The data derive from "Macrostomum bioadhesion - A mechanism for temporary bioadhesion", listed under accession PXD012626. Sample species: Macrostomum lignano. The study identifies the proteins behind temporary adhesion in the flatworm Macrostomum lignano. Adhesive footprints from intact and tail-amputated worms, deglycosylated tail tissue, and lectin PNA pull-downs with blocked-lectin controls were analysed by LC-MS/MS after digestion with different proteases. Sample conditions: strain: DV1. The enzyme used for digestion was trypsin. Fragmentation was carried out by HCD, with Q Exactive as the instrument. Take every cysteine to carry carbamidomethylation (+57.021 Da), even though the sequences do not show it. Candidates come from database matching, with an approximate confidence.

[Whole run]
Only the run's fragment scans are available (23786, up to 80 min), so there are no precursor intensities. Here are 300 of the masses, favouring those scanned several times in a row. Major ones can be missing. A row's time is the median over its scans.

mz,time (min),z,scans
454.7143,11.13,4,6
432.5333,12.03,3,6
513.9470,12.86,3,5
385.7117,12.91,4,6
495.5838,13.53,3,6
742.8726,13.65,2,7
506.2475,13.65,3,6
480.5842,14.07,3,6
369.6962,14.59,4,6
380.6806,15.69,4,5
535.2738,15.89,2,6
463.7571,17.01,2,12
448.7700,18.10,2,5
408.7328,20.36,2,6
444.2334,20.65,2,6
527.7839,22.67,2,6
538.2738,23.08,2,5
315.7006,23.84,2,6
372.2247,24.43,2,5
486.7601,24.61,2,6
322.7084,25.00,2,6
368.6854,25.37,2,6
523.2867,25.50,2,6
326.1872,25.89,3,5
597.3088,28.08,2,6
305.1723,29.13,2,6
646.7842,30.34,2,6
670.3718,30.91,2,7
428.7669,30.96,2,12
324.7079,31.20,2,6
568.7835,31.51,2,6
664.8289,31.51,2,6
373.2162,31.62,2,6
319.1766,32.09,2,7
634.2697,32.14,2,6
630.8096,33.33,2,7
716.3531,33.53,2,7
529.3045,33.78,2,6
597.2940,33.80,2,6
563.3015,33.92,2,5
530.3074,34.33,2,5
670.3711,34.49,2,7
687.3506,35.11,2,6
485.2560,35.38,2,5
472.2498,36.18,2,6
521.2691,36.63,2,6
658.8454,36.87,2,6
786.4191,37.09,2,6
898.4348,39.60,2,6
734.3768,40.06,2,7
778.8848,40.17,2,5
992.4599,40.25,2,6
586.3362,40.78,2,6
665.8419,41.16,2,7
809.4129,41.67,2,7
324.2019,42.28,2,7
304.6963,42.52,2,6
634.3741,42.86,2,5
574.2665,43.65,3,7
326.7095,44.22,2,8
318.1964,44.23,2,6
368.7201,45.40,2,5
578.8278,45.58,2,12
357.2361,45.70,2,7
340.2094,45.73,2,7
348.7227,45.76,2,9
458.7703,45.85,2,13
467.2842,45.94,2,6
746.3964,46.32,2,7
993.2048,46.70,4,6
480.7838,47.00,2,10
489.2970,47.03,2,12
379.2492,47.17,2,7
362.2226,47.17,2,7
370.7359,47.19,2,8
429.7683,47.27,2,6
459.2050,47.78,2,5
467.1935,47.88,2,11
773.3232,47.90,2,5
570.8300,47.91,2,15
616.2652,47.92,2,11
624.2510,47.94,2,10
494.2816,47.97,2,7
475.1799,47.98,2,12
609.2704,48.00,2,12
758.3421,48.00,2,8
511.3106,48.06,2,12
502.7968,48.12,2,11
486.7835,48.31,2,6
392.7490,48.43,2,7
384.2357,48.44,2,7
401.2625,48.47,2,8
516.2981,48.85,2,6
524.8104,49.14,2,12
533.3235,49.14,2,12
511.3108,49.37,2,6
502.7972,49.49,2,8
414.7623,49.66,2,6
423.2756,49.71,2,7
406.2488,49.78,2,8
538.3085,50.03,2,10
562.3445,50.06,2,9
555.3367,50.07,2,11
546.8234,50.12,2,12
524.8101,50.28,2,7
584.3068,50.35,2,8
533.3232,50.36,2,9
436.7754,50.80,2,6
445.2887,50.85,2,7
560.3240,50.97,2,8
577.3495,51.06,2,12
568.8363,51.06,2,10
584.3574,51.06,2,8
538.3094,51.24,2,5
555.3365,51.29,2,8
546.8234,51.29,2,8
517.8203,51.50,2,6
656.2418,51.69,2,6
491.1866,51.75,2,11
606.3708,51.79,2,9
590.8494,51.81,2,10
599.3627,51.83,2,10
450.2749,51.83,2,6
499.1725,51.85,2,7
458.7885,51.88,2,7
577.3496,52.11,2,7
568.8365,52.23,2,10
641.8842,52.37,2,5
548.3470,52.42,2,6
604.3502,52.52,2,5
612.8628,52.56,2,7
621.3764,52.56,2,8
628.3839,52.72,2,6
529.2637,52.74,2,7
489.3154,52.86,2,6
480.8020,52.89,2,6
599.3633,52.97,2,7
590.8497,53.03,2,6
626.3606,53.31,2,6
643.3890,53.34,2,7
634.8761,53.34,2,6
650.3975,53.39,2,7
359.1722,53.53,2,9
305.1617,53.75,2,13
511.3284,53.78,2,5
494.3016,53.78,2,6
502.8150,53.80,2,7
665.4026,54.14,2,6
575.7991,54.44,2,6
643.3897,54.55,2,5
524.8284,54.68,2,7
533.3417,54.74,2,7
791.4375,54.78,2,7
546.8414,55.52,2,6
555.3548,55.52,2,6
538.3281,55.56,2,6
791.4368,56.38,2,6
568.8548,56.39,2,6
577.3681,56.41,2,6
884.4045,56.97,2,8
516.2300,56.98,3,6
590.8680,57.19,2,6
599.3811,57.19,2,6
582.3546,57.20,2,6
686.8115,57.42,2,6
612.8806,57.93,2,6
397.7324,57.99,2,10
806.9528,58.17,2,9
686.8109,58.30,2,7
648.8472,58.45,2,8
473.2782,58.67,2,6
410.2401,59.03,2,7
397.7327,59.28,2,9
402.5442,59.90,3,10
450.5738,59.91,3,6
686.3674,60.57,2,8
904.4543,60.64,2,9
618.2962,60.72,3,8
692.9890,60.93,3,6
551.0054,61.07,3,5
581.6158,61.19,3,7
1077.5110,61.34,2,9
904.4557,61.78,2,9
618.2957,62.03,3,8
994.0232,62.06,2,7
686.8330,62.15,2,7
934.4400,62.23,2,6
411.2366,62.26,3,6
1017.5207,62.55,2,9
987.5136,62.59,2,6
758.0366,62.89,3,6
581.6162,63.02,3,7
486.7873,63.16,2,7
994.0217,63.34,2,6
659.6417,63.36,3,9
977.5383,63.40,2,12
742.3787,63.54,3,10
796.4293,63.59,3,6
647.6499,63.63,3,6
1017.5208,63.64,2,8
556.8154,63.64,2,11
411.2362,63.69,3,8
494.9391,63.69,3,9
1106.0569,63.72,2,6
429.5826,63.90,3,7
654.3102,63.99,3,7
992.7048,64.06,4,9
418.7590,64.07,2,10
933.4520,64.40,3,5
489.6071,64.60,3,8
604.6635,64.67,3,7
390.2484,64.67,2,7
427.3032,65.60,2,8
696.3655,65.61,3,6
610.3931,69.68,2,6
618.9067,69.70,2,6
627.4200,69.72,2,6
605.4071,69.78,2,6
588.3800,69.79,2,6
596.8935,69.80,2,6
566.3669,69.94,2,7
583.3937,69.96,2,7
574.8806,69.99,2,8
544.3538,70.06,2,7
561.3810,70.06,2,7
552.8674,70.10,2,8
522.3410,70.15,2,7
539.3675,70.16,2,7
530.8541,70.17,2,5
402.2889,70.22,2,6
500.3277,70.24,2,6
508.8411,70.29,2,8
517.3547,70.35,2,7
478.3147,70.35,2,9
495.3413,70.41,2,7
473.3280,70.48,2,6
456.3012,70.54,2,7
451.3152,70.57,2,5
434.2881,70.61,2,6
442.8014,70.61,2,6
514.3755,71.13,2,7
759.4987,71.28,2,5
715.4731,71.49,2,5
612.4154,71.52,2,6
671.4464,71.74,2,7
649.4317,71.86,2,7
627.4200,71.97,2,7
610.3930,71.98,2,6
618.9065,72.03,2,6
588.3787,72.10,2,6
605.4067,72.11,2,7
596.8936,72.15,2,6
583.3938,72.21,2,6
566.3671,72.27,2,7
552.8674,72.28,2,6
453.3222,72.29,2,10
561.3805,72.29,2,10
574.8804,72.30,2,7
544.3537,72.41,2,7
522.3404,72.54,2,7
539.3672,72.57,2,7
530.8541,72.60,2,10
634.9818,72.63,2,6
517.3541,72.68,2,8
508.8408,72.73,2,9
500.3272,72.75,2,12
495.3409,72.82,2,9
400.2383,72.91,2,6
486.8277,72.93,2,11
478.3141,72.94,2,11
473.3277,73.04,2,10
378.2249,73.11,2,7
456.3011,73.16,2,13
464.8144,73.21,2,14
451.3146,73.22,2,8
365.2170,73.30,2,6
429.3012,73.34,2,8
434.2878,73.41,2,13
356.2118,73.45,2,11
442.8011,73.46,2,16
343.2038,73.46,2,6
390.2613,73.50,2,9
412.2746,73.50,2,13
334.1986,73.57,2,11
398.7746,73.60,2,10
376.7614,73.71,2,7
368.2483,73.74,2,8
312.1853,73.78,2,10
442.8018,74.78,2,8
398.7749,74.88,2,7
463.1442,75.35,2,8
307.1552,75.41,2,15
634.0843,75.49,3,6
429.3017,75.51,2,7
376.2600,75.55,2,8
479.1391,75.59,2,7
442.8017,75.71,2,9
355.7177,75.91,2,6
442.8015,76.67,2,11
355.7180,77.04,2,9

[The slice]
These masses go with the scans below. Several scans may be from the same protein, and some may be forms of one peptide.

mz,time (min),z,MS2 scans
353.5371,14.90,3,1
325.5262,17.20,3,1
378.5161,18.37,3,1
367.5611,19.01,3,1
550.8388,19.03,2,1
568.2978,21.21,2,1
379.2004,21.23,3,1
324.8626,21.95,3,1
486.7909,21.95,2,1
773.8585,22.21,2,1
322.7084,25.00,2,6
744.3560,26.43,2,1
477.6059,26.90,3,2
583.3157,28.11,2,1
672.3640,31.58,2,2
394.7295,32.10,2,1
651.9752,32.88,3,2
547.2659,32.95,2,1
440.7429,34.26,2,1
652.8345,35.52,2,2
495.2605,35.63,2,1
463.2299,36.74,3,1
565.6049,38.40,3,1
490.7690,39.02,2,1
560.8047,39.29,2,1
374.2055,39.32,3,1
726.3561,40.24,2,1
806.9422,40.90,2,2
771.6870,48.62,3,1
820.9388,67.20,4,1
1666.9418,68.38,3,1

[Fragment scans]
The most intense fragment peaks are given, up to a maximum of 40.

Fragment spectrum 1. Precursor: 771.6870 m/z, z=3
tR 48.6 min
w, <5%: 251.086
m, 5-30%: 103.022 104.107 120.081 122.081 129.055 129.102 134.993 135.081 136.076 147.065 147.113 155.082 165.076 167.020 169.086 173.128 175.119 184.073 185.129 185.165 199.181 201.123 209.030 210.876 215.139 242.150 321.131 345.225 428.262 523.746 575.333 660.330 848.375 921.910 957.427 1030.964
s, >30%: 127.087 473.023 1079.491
Annotated peaks: 175.12 = y1 +R; 345.23 = y3 +AV; 660.33 = y6 +AED; 523.75 = y9 2+ +DRD; 848.38 = y14 2+; 921.91 = y15 2+ +F; 957.43 = y16 2+ +A; 1030.96 = y17 2+ +F; 1079.49 = y18 2+ +P; 155.08 = b2 +GP; 127.09 = a2; 120.08 = imm. F; 136.08 = imm. Y
Best candidate: GPPFAFIEYEDDRDAEDAVR via the M+1 peak, probability 90%

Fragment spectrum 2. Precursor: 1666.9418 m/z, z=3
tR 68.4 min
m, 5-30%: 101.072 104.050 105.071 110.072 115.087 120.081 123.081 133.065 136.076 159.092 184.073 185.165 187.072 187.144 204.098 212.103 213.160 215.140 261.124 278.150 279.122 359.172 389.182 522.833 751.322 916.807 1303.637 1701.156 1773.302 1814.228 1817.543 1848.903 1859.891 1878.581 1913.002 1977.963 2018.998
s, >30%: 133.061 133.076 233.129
Annotated peaks: none
Best candidate: unknown

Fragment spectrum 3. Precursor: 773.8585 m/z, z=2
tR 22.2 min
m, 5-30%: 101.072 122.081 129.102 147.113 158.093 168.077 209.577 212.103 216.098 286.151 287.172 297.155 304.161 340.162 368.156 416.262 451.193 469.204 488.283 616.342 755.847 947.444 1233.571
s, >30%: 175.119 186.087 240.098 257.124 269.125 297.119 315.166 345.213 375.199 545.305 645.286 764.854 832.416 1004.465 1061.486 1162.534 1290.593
Annotated peaks: 175.12 = y1 +R; 304.16 = y2 +E; 375.20 = y3 +A; 488.28 = y4 +L; 616.34 = y5 +Q; 832.42 = y7 +SE; 947.44 = y8 +D; 1004.47 = y9 +G; 1061.49 = y10 +G; 1162.53 = y11 +T; 1233.57 = y12 +A; 1290.59 = y13 +G; 186.09 = b2 +QG; 257.12 = b3 +A; 286.15 = y2-H2O; 168.08 = b2-H2O; 240.10 = b3-NH3; 297.12 = b4-NH3; 368.16 = b5-NH3; 469.20 = b6-NH3; 101.07 = a1; 158.09 = a2; 764.85 = precursor-H2O 2+; 216.10 = int. TGG
Best candidate: QGAGATGGDSEQLAER, probability 99%

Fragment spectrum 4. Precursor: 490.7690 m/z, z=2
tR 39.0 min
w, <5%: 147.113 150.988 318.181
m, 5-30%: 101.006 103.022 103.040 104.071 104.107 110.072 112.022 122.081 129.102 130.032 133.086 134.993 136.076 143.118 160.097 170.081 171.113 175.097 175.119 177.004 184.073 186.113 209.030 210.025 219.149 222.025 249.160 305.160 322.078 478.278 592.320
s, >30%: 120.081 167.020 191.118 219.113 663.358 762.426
Annotated peaks: 175.12 = y1 +R; 478.28 = y4 +GVF; 592.32 = y5 +N; 663.36 = y6 +A; 762.43 = y7 +V; 219.11 = b2 +AF; 318.18 = b3 +V; 305.16 = y2-NH3; 191.12 = a2; 143.12 = int. VA-CO; 171.11 = int. VA; 120.08 = imm. F
Best candidate: AFVANGVFR, probability 99%

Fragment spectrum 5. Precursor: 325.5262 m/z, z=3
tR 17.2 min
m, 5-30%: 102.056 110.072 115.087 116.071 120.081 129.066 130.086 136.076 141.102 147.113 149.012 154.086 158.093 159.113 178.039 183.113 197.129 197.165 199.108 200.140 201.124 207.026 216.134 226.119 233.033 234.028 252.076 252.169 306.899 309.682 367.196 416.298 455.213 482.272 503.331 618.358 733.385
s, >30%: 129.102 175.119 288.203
Annotated peaks: 175.12 = y1 +R; 288.20 = y2 +L; 416.30 = y3 +K; 503.33 = y4 +S; 252.17 = y4 2+; 618.36 = y5 +D; 309.68 = y5 2+; 733.39 = y6 +D; 367.20 = y6 2+; 158.09 = y1-NH3; 200.14 = y3-NH3 2+; 455.21 = b4-NH3; 216.13 = int. SK
Best candidate: KLDDSKLR, probability 99%

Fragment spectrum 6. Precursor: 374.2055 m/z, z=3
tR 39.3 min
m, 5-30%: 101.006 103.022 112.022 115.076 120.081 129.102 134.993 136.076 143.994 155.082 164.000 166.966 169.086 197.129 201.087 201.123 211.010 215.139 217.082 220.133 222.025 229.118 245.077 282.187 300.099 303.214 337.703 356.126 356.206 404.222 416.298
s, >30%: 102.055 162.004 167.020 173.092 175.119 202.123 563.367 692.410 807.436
Annotated peaks: 175.12 = y1 +R; 303.21 = y2 +K; 416.30 = y3 +L; 563.37 = y4 +F; 282.19 = y4 2+; 692.41 = y5 +E; 807.44 = y6 +D; 404.22 = y6 2+; 201.09 = b2 +AE; 337.70 = y5-H2O 2+; 173.09 = a2; 102.06 = imm. E; 120.08 = imm. F
Best candidate: AELDEFLKR, probability 99%

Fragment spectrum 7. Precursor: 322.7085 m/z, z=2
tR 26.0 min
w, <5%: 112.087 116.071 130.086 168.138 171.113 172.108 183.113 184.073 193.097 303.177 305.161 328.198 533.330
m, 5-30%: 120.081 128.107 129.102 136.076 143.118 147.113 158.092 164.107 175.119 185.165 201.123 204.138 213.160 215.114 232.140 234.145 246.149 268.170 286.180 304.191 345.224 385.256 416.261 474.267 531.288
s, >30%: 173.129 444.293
Annotated peaks: 147.11 = y1 +K; 328.20 = b4; 129.10 = y1-H2O; 130.09 = y1-NH3; 201.12 = y2-NH3; 183.11 = b2-NH3
Best candidate: KAGAVAK, probability 30%

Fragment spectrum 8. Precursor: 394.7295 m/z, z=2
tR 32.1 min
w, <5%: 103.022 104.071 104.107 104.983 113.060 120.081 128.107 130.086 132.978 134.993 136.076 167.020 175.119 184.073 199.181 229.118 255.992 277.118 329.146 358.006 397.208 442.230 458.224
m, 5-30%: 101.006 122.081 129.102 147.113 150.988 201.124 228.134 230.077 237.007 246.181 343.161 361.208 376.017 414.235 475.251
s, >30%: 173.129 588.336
Annotated peaks: 147.11 = y1 +K; 246.18 = y2 +V; 361.21 = y3 +D; 475.25 = y4 +N; 588.34 = y5 +L; 201.12 = b2 +SL; 129.10 = y1-H2O; 130.09 = y1-NH3; 458.22 = y4-NH3; 173.13 = a2; 228.13 = int. LN; 230.08 = int. ND; 329.15 = int. NDV; 343.16 = int. LND; 442.23 = int. LNDV
Best candidate: SLLNDVK, probability 99%

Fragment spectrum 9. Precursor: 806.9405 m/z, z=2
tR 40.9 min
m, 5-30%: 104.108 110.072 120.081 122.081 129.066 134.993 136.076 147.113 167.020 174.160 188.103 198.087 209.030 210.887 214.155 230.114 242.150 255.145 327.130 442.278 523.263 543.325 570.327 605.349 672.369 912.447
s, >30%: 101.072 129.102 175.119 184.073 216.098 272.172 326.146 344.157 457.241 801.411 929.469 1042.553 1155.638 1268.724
Annotated peaks: 175.12 = y1 +R; 272.17 = y2 +P; 442.28 = y4 +GI; 543.33 = y5 +T; 672.37 = y6 +E; 801.41 = y7 +E; 929.47 = y8 +Q; 1042.55 = y9 +L; 1155.64 = y10 +I; 1268.72 = y11 +I; 216.10 = b2 +NT; 344.16 = b3 +Q; 457.24 = b4 +I; 570.33 = b5 +I; 255.15 = y2-NH3; 912.45 = y8-NH3; 198.09 = b2-H2O; 326.15 = b3-H2O; 327.13 = b3-NH3; 188.10 = a2; 214.16 = int. QI-CO; 230.11 = int. TQ; 242.15 = int. QI; 101.07 = imm. Q
Best candidate: NTQIILQEETGIPR via the M+1 peak, probability 99%

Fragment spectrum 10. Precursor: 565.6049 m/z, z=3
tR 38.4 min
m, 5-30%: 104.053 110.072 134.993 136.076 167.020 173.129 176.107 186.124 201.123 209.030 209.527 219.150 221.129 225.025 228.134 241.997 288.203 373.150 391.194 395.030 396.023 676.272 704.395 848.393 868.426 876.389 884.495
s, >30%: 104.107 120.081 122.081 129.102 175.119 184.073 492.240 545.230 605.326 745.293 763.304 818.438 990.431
Annotated peaks: 175.12 = y1 +R; 868.43 = y8; 221.13 = a2; 104.05 = imm. M; 110.07 = imm. H; 120.08 = imm. F
Best candidate: FTEGFMIHSGEPSVR via the M+1 peak, probability 40%

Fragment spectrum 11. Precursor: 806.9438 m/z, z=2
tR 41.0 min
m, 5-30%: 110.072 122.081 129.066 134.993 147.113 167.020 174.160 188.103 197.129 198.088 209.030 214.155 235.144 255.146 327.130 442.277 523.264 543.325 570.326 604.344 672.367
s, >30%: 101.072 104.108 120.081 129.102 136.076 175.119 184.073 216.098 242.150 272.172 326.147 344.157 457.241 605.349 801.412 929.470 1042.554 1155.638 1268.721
Annotated peaks: 175.12 = y1 +R; 272.17 = y2 +P; 442.28 = y4 +GI; 543.33 = y5 +T; 672.37 = y6 +E; 801.41 = y7 +E; 929.47 = y8 +Q; 1042.55 = y9 +L; 1155.64 = y10 +I; 1268.72 = y11 +I; 216.10 = b2 +NT; 344.16 = b3 +Q; 457.24 = b4 +I; 570.33 = b5 +I; 255.15 = y2-NH3; 198.09 = b2-H2O; 326.15 = b3-H2O; 327.13 = b3-NH3; 188.10 = a2; 214.16 = int. QI-CO; 242.15 = int. QI; 101.07 = imm. Q
Best candidate: NTQIILQEETGIPR via the M+1 peak, probability 99%

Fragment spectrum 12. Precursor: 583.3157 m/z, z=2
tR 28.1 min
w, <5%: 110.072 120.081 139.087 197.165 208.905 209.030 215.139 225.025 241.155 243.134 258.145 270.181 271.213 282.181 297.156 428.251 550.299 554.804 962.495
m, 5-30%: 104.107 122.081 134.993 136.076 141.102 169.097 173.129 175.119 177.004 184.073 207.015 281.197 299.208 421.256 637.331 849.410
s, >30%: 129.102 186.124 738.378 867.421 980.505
Annotated peaks: 175.12 = y1 +R; 421.26 = y3 +FV; 550.30 = y4 +E; 637.33 = y5 +S; 738.38 = y6 +T; 867.42 = y7 +E; 980.51 = y8 +I; 554.80 = y9 2+ +K; 186.12 = b2 +GK; 299.21 = b3 +I; 428.25 = b4 +E; 849.41 = y7-H2O; 962.50 = y8-H2O; 169.10 = b2-NH3; 281.20 = b3-H2O; 282.18 = b3-NH3; 271.21 = a3; 215.14 = int. IE-CO; 243.13 = int. IE; 120.08 = imm. F
Best candidate: GKIETSEFVR, probability 99%

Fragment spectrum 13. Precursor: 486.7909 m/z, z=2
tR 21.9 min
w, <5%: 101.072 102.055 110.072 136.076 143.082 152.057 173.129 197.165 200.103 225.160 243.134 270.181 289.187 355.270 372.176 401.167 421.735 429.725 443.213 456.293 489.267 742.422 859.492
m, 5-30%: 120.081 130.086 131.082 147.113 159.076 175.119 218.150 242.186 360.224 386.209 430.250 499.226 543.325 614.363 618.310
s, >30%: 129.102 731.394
Annotated peaks: 147.11 = y1 +K; 218.15 = y2 +A; 289.19 = y3 +A; 360.22 = y4 +A; 489.27 = y5 +E; 618.31 = y6 +E; 731.39 = y7 +I; 859.49 = y8 +K; 430.25 = y8 2+; 242.19 = b2 +LK; 355.27 = b3 +I; 129.10 = y1-H2O; 130.09 = y1-NH3; 421.74 = y8-NH3 2+; 225.16 = b2-NH3; 372.18 = int. IEE; 401.17 = int. EEAA; 443.21 = int. IEEA; 102.06 = imm. E
Best candidate: LKIEEAAAK, probability 99%

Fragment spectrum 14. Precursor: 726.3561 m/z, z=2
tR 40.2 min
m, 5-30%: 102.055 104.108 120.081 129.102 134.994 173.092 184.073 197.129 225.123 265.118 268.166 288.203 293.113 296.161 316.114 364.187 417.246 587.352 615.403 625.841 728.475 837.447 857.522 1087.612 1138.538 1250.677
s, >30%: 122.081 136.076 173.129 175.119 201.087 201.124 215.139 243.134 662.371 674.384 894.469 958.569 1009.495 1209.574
Annotated peaks: 175.12 = y1 +R; 288.20 = y2 +L; 417.25 = y3 +E; 587.35 = y5 +GI; 674.38 = y6 +S; 837.45 = y7 +Y; 894.47 = y8 +G; 1009.50 = y9 +D; 1138.54 = y10 +E; 1209.57 = y11 +A; 243.13 = b2 +EL; 225.12 = b2-H2O; 296.16 = b3-H2O; 102.06 = a1; 215.14 = a2; 173.09 = int. AE-CO; 201.09 = int. AE; 316.11 = int. AED; 136.08 = imm. Y
Best candidate: ELAEDGYSGIELR, probability 99%

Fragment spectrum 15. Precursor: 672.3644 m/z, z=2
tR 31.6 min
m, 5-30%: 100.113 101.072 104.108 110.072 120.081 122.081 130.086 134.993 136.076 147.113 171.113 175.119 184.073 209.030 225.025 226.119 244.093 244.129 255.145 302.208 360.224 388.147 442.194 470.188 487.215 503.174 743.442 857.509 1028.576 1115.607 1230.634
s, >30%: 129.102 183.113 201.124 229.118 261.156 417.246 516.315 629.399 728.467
Annotated peaks: 147.11 = y1 +K; 261.16 = y2 +N; 360.22 = y3 +V; 417.25 = y4 +G; 516.32 = y5 +V; 629.40 = y6 +I; 728.47 = y7 +V; 857.51 = y8 +E; 1028.58 = y10 +GN; 1115.61 = y11 +S; 1230.63 = y12 +D; 229.12 = b2 +ID; 487.22 = b5 +SGN; 129.10 = y1-H2O; 130.09 = y1-NH3; 244.13 = y2-NH3; 470.19 = b5-NH3; 201.12 = a2; 244.09 = int. NE; 388.15 = int. SGNE
Best candidate: IDSGNEVIVGVNK, probability 99%

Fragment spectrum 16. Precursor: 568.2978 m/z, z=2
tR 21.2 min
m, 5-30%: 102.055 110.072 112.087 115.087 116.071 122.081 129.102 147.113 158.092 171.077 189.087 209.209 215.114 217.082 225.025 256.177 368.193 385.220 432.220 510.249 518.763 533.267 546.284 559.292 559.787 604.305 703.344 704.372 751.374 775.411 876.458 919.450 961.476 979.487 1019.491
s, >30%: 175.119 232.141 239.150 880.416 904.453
Annotated peaks: 175.12 = y1 +R; 232.14 = y2 +G; 432.22 = y4 +AE; 533.27 = y5 +T; 604.31 = y6 +A; 751.37 = y7 +F; 880.42 = y8 +E; 518.76 = y9 2+ +R; 256.18 = b2 +VR; 385.22 = b3 +E; 704.37 = b6 +FAT; 775.41 = b7 +A; 904.45 = b8 +E; 961.48 = b9 +G; 158.09 = y1-NH3; 215.11 = y2-NH3; 1019.49 = y9-NH3; 510.25 = y9-NH3 2+; 239.15 = b2-NH3; 368.19 = b3-NH3; 876.46 = a8; 559.29 = precursor-H2O 2+; 559.79 = precursor-NH3 2+; 102.06 = imm. E; 112.09 = imm. R-NH3
Best candidate: VREFATAEGR, probability 99%

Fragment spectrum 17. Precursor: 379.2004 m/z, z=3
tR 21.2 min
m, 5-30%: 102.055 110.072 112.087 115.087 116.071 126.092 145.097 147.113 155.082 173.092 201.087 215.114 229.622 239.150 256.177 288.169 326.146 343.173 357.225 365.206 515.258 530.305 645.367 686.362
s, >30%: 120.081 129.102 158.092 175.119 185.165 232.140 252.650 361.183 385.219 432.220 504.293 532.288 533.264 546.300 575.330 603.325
Same neutral mass as scan 16, at another charge and at about the same time. The peaks in common include that scan's b2, b3, y1, y2, y4 and y5.
Annotated peaks: 175.12 = y1 +R; 232.14 = y2 +G; 361.18 = y3 +E; 432.22 = y4 +A; 533.26 = y5 +T; 256.18 = b2 +VR; 385.22 = b3 +E; 532.29 = b4 +F; 603.33 = b5 +A; 158.09 = y1-NH3; 215.11 = y2-NH3; 343.17 = y3-H2O; 239.15 = b2-NH3; 120.08 = b2-NH3 2+; 515.26 = b4-NH3; 686.36 = b6-H2O; 357.23 = a3; 504.29 = a4; 575.33 = a5; 145.10 = int. AT-CO; 155.08 = int. AT-H2O; 173.09 = int. AT; 201.09 = int. AE; 102.06 = imm. E; 112.09 = imm. R-NH3
Best candidate: VREFATAEGR, probability 99%

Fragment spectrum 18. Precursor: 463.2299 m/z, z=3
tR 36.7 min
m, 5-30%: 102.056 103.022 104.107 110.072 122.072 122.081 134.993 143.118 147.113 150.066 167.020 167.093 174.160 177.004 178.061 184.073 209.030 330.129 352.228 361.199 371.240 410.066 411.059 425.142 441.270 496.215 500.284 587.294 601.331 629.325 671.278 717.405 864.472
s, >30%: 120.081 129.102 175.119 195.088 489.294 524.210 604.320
Annotated peaks: 175.12 = y1 +R; 361.20 = y2 +W; 489.29 = y3 +K; 604.32 = y4 +D; 717.41 = y5 +I; 864.47 = y6 +F; 195.09 = b2 +GH; 425.14 = b4 +DD; 524.21 = b5 +V; 671.28 = b6 +F; 587.29 = y4-NH3; 167.09 = a2; 496.22 = a5; 330.13 = int. DDV; 110.07 = imm. H; 120.08 = imm. F
Best candidate: GHDDVFIDKWR, probability 99%

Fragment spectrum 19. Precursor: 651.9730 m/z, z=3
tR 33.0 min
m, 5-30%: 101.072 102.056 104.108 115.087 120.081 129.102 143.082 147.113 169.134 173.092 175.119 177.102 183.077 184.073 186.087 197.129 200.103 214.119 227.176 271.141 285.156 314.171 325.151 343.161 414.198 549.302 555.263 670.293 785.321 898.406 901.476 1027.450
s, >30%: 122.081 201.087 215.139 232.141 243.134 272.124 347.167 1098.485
Annotated peaks: none
Best candidate: unassigned

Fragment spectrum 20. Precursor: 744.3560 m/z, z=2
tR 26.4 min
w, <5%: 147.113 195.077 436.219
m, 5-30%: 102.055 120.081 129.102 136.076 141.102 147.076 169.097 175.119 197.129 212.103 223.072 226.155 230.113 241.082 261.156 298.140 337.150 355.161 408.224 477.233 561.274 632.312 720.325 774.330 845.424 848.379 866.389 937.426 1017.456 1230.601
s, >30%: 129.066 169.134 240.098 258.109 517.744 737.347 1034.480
Annotated peaks: 147.11 = y1 +K; 261.16 = y2 +N; 477.23 = y4 +SE; 737.35 = y6 +PY; 866.39 = y7 +E; 937.43 = y8 +A; 1034.48 = y9 +P; 517.74 = y9 2+; 1230.60 = y11 +PV; 258.11 = b2 +EQ; 355.16 = b3 +P; 129.10 = y1-H2O; 720.33 = y6-NH3; 848.38 = y7-H2O; 1017.46 = y9-NH3; 240.10 = b2-H2O; 241.08 = b2-NH3; 337.15 = b3-H2O; 436.22 = b4-H2O; 102.06 = a1; 230.11 = a2; 141.10 = int. PA-CO; 169.10 = int. PA; 169.13 = int. PV-CO; 197.13 = int. PV; 298.14 = int. PAE; 136.08 = imm. Y
Best candidate: EQPVPAEPYSENK, probability 99%

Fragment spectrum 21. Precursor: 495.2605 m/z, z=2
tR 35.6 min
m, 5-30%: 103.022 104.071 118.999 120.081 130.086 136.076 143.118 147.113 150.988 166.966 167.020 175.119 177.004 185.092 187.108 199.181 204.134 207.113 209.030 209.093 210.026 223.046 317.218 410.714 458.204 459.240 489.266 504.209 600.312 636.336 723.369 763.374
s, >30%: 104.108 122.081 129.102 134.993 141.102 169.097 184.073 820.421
Annotated peaks: none
Best candidate: not identified

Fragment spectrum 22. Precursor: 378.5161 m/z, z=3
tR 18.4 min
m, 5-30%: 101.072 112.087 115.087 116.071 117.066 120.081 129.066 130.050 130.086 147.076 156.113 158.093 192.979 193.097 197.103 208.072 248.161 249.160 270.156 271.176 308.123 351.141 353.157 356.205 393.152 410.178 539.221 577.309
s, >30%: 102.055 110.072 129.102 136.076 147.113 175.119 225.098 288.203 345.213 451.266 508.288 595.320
Annotated peaks: 175.12 = y1 +R; 288.20 = y2 +I; 451.27 = y3 +Y; 508.29 = y4 +G; 595.32 = y5 +S; 225.10 = b2 +SH; 353.16 = b3 +Q; 410.18 = b4 +G; 539.22 = b5 +E; 158.09 = y1-NH3; 271.18 = y2-NH3; 577.31 = y5-H2O; 393.15 = b4-NH3; 197.10 = a2; 308.12 = int. SGY; 101.07 = imm. Q; 102.06 = imm. E; 110.07 = imm. H; 112.09 = imm. R-NH3; 136.08 = imm. Y
Best candidate: SHQGESGYIR, probability 99%

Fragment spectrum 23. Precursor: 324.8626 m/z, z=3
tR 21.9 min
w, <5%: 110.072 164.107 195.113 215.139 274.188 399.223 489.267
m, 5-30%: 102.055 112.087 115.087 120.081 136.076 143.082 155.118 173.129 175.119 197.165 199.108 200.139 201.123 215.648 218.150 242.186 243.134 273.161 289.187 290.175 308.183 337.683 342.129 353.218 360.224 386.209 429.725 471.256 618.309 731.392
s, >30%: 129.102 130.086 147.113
Same neutral mass as scan 13, at another charge and at about the same time. Shared peaks include that scan's b2, y1, y2, y3, y4, y5, y6 and y7.
Annotated peaks: 147.11 = y1 +K; 218.15 = y2 +A; 289.19 = y3 +A; 360.22 = y4 +A; 489.27 = y5 +E; 618.31 = y6 +E; 731.39 = y7 +I; 242.19 = b2 +LK; 129.10 = y1-H2O; 130.09 = y1-NH3; 200.14 = y2-H2O; 201.12 = y2-NH3; 471.26 = y5-H2O; 102.06 = imm. E
Best candidate: LKIEEAAAK, probability 99%

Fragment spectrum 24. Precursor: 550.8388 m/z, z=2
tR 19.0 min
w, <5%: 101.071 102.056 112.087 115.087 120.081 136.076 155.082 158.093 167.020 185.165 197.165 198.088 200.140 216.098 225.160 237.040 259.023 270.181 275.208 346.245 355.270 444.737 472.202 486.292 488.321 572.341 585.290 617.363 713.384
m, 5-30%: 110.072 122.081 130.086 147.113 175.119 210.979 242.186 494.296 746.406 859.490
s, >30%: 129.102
Relative to scan 13, this peptide measures about 128.10 Da heavier. The peaks in common include scan 13's b2, b3 and y1. Shifted by that mass: that scan's y2 to 346.25 (y3 here), y4 to 488.32 (y5 here), y5 to 617.36 (y6 here), y6 to 746.41 (y7 here), y7 to 859.49 (y8 here).
Annotated peaks: 147.11 = y1 +K; 275.21 = y2 +K; 346.25 = y3 +A; 488.32 = y5 +AA; 617.36 = y6 +E; 746.41 = y7 +E; 859.49 = y8 +I; 494.30 = y9 2+ +K; 242.19 = b2 +LK; 355.27 = b3 +I; 129.10 = y1-H2O; 130.09 = y1-NH3; 225.16 = b2-NH3; 102.06 = imm. E
Best candidate: LKIEEAAAKK, probability 99%

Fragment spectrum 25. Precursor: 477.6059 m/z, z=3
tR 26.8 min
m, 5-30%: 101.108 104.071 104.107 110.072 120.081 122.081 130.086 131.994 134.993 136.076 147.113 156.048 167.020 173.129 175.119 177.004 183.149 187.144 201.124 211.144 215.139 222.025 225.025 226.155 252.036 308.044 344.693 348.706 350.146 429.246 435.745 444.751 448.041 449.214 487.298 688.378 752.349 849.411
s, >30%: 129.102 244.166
Annotated peaks: 147.11 = y1 +K; 244.17 = y2 +P; 226.16 = b2 +KP; 688.38 = b6; 344.69 = b6 2+; 444.75 = b8 2+ +VT; 129.10 = y1-H2O; 130.09 = y1-NH3; 435.75 = b8-H2O 2+; 101.11 = a1; 173.13 = int. VT-CO; 183.15 = int. PL-CO; 187.14 = int. TI-CO; 201.12 = int. VT; 211.14 = int. PL; 215.14 = int. TI; 350.15 = int. PDH; 449.21 = int. PDHV; 110.07 = imm. H
Best candidate: KPLPDHVTIADPK, probability 90%

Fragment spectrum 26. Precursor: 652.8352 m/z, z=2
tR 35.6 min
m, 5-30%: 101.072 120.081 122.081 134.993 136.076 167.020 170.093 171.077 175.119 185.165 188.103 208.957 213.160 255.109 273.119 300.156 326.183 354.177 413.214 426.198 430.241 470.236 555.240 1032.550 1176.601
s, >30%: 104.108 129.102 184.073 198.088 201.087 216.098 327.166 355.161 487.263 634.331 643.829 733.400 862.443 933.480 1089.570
Annotated peaks: 175.12 = y1 +R; 430.24 = y4 +PGT; 487.26 = y5 +G; 634.33 = y6 +F; 733.40 = y7 +V; 862.44 = y8 +E; 933.48 = y9 +A; 1032.55 = y10 +V; 1089.57 = y11 +G; 1176.60 = y12 +S; 216.10 = b2 +QS; 273.12 = b3 +G; 413.21 = y4-NH3; 470.24 = y5-NH3; 198.09 = b2-H2O; 255.11 = b3-H2O; 354.18 = b4-H2O; 355.16 = b4-NH3; 426.20 = b5-NH3; 555.24 = b6-NH3; 101.07 = a1; 188.10 = a2; 643.83 = precursor-H2O 2+; 201.09 = int. AE; 300.16 = int. VAE; 120.08 = imm. F
Best candidate: QSGVAEVFGPGTR, probability 99%

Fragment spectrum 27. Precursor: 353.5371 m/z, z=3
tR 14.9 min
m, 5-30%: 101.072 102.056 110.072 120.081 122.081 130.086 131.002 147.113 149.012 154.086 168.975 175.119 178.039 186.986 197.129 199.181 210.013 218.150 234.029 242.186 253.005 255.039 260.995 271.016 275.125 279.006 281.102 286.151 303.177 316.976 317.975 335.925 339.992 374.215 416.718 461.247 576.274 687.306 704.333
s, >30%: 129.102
Annotated peaks: 175.12 = y1 +R; 303.18 = y2 +Q; 374.22 = y3 +A; 461.25 = y4 +S; 576.27 = y5 +D; 704.33 = y6 +Q; 416.72 = y7 2+ +K; 286.15 = y2-NH3; 687.31 = y6-NH3; 199.18 = a2; 101.07 = imm. Q
Best candidate: LLKQDSAQR, probability 99%

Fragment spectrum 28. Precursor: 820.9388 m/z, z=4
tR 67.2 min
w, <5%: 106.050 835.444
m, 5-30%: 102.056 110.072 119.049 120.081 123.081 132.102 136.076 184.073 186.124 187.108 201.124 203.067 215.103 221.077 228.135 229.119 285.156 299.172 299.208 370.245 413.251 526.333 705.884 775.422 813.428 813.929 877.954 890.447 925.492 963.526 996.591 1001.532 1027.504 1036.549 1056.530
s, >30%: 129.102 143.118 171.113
Annotated peaks: none
Best candidate: unassigned

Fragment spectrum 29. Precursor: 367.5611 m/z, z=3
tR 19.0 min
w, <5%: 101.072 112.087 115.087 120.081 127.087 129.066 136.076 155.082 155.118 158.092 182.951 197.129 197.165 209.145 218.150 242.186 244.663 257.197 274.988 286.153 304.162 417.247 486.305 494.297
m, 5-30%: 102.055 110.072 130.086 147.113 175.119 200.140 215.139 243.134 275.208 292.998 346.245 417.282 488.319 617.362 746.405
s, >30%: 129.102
Same neutral mass as scan 24, in a different charge state and at about the same time. Recurring here: scan 24's b2, y1, y2, y3, y5, y6, y7 and y9 2+.
Annotated peaks: 147.11 = y1 +K; 275.21 = y2 +K; 346.25 = y3 +A; 417.28 = y4 +A; 209.15 = y4 2+; 488.32 = y5 +A; 244.66 = y5 2+; 617.36 = y6 +E; 746.41 = y7 +E; 494.30 = y9 2+ +KI; 242.19 = b2 +LK; 129.10 = y1-H2O; 130.09 = y1-NH3; 257.20 = y2-H2O; 102.06 = imm. E
Best candidate: LKIEEAAAKK, probability 99%

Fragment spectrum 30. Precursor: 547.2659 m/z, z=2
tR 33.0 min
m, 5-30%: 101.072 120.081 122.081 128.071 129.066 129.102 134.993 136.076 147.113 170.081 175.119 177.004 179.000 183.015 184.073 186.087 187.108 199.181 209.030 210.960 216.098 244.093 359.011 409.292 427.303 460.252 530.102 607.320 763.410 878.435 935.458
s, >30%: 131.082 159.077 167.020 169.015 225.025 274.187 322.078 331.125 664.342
Annotated peaks: 175.12 = y1 +R; 274.19 = y2 +V; 460.25 = y4 +AD; 607.32 = y5 +F; 664.34 = y6 +G; 763.41 = y7 +V; 878.44 = y8 +D; 935.46 = y9 +G; 159.08 = b2 +SA; 216.10 = b3 +G; 331.13 = b4 +D; 131.08 = a2; 101.07 = int. AG-CO; 129.07 = int. AG; 244.09 = int. AGD; 120.08 = imm. F
Best candidate: SAGDVGFADVR, probability 99%

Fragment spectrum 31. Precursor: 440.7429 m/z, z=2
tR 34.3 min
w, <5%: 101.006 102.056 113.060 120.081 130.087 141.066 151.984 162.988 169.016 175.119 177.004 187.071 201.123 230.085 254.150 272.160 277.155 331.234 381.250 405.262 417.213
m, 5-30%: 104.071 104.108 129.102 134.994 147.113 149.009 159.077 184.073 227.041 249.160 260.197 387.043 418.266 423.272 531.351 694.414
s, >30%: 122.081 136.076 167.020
Annotated peaks: 147.11 = y1 +K; 260.20 = y2 +L; 331.23 = y3 +A; 418.27 = y4 +S; 531.35 = y5 +I; 694.41 = y6 +Y; 187.07 = b2 +DA; 129.10 = y1-H2O; 130.09 = y1-NH3; 201.12 = y4-NH3 2+; 159.08 = a2; 254.15 = int. ISA-H2O; 272.16 = int. ISA; 136.08 = imm. Y
Best candidate: DAYISALK, probability 99%

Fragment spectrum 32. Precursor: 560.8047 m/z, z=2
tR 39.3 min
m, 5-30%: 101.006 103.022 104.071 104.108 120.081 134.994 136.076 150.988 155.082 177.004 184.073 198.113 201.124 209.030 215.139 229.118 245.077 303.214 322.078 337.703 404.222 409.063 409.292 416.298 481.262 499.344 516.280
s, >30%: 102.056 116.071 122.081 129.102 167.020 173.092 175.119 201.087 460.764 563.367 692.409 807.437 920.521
The same neutral mass as scan 6, at another charge and at about the same time. Shared peaks include that scan's b2, y1, y2, y3, y4, y5, y6 and y6 2+.
Annotated peaks: 175.12 = y1 +R; 303.21 = y2 +K; 416.30 = y3 +L; 563.37 = y4 +F; 692.41 = y5 +E; 807.44 = y6 +D; 404.22 = y6 2+; 920.52 = y7 +L; 460.76 = y7 2+; 201.09 = b2 +AE; 337.70 = y5-H2O 2+; 516.28 = y8-H2O 2+; 173.09 = a2; 201.12 = int. LD-CO; 229.12 = int. LD; 245.08 = int. DE; 102.06 = imm. E; 120.08 = imm. F
Best candidate: AELDEFLKR, probability 99%

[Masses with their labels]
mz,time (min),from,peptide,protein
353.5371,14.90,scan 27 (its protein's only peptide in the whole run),LLKQDSAQR,J domain-containing protein (A0A1I8IXU4) (rests on one peptide)
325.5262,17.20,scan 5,KLDDSKLR,Serine/arginine-rich splicing factor 1 (A0A1I8GP49)
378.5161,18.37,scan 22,SHQGESGYIR,Serine/arginine-rich splicing factor 1 (A0A1I8GP49)
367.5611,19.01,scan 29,LKIEEAAAKK,methylmalonyl-CoA mutase (A0A1I8GP58)
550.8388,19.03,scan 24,LKIEEAAAKK,methylmalonyl-CoA mutase (A0A1I8GP58)
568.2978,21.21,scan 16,VREFATAEGR,methylmalonyl-CoA mutase (A0A1I8GP58)
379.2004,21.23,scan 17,VREFATAEGR,methylmalonyl-CoA mutase (A0A1I8GP58)
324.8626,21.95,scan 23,LKIEEAAAK,methylmalonyl-CoA mutase (A0A1I8GP58)
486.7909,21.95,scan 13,LKIEEAAAK,methylmalonyl-CoA mutase (A0A1I8GP58)
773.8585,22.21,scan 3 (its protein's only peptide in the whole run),QGAGATGGDSEQLAER,Uncharacterized protein (A0A267F846) (rests on one peptide)
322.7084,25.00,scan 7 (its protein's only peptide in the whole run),KAGAVAK (only a guess),"DNA repair and recombination protein RAD54-like (A0A1I8JAC7), if the peptide is right (rests on one peptide)"
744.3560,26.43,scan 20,EQPVPAEPYSENK,40S ribosomal protein S3 (A0A267F0E0)
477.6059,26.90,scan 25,KPLPDHVTIADPK,40S ribosomal protein S3 (A0A267F0E0)
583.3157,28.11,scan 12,GKIETSEFVR,EF-hand domain-containing protein (A0A267G1X5)
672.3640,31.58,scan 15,IDSGNEVIVGVNK,methylmalonyl-CoA mutase (A0A1I8GP58)
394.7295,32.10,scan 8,SLLNDVK,EF-hand domain-containing protein (A0A267G1X5)
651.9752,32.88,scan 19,unassigned,-
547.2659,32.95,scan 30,SAGDVGFADVR,Serine/arginine-rich splicing factor 1 (A0A1I8GP49)
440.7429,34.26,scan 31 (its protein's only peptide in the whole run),DAYISALK,Uncharacterized protein (A0A267FLV4) (rests on one peptide)
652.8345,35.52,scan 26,QSGVAEVFGPGTR,methylmalonyl-CoA mutase (A0A1I8GP58)
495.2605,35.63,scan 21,unassigned,-
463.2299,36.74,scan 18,GHDDVFIDKWR,EF-hand domain-containing protein (A0A267G1X5)
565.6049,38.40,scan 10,FTEGFMIHSGEPSVR via the M+1 peak (only a guess),"40S ribosomal protein S3 (A0A267F0E0), if the peptide is right"
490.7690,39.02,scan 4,AFVANGVFR,40S ribosomal protein S3 (A0A267F0E0)
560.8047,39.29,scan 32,AELDEFLKR,40S ribosomal protein S3 (A0A267F0E0)
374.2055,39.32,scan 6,AELDEFLKR,40S ribosomal protein S3 (A0A267F0E0)
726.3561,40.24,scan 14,ELAEDGYSGIELR,40S ribosomal protein S3 (A0A267F0E0)
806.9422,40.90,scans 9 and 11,NTQIILQEETGIPR via the M+1 peak,methylmalonyl-CoA mutase (A0A1I8GP58)
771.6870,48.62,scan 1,GPPFAFIEYEDDRDAEDAVR via the M+1 peak,Serine/arginine-rich splicing factor 1 (A0A1I8GP49)
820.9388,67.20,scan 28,unassigned,-
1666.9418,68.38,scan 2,unassigned,-

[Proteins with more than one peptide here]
- Scans 1, 5, 22 and 30: 4 peptides of Serine/arginine-rich splicing factor 1 (A0A1I8GP49). These scans cover residues 38-57, 133-143 and 163-180 of its 245 residues.
- Scans 4, 6, 14, 20, 25 and 32: 5 peptides of 40S ribosomal protein S3 (BOX15_Mlig008787g1, A0A267F0E0). These scans cover residues 15-45 and 208-233 of its 245 residues. Scan 10 may belong here too.
- Scans 8, 12 and 18: 3 peptides of EF-hand domain-containing protein (BOX15_Mlig028972g2, A0A267G1X5). These scans cover residues 43-52, 58-68 and 100-106 of its 192 residues.
- Scans 9, 11, 13, 15, 16, 17, 23, 24, 26 and 29: 6 peptides of methylmalonyl-CoA mutase (A0A1I8GP58). These scans cover residues 402-415, 461-470, 474-486, 603-612 and 714-726 of its 746 residues.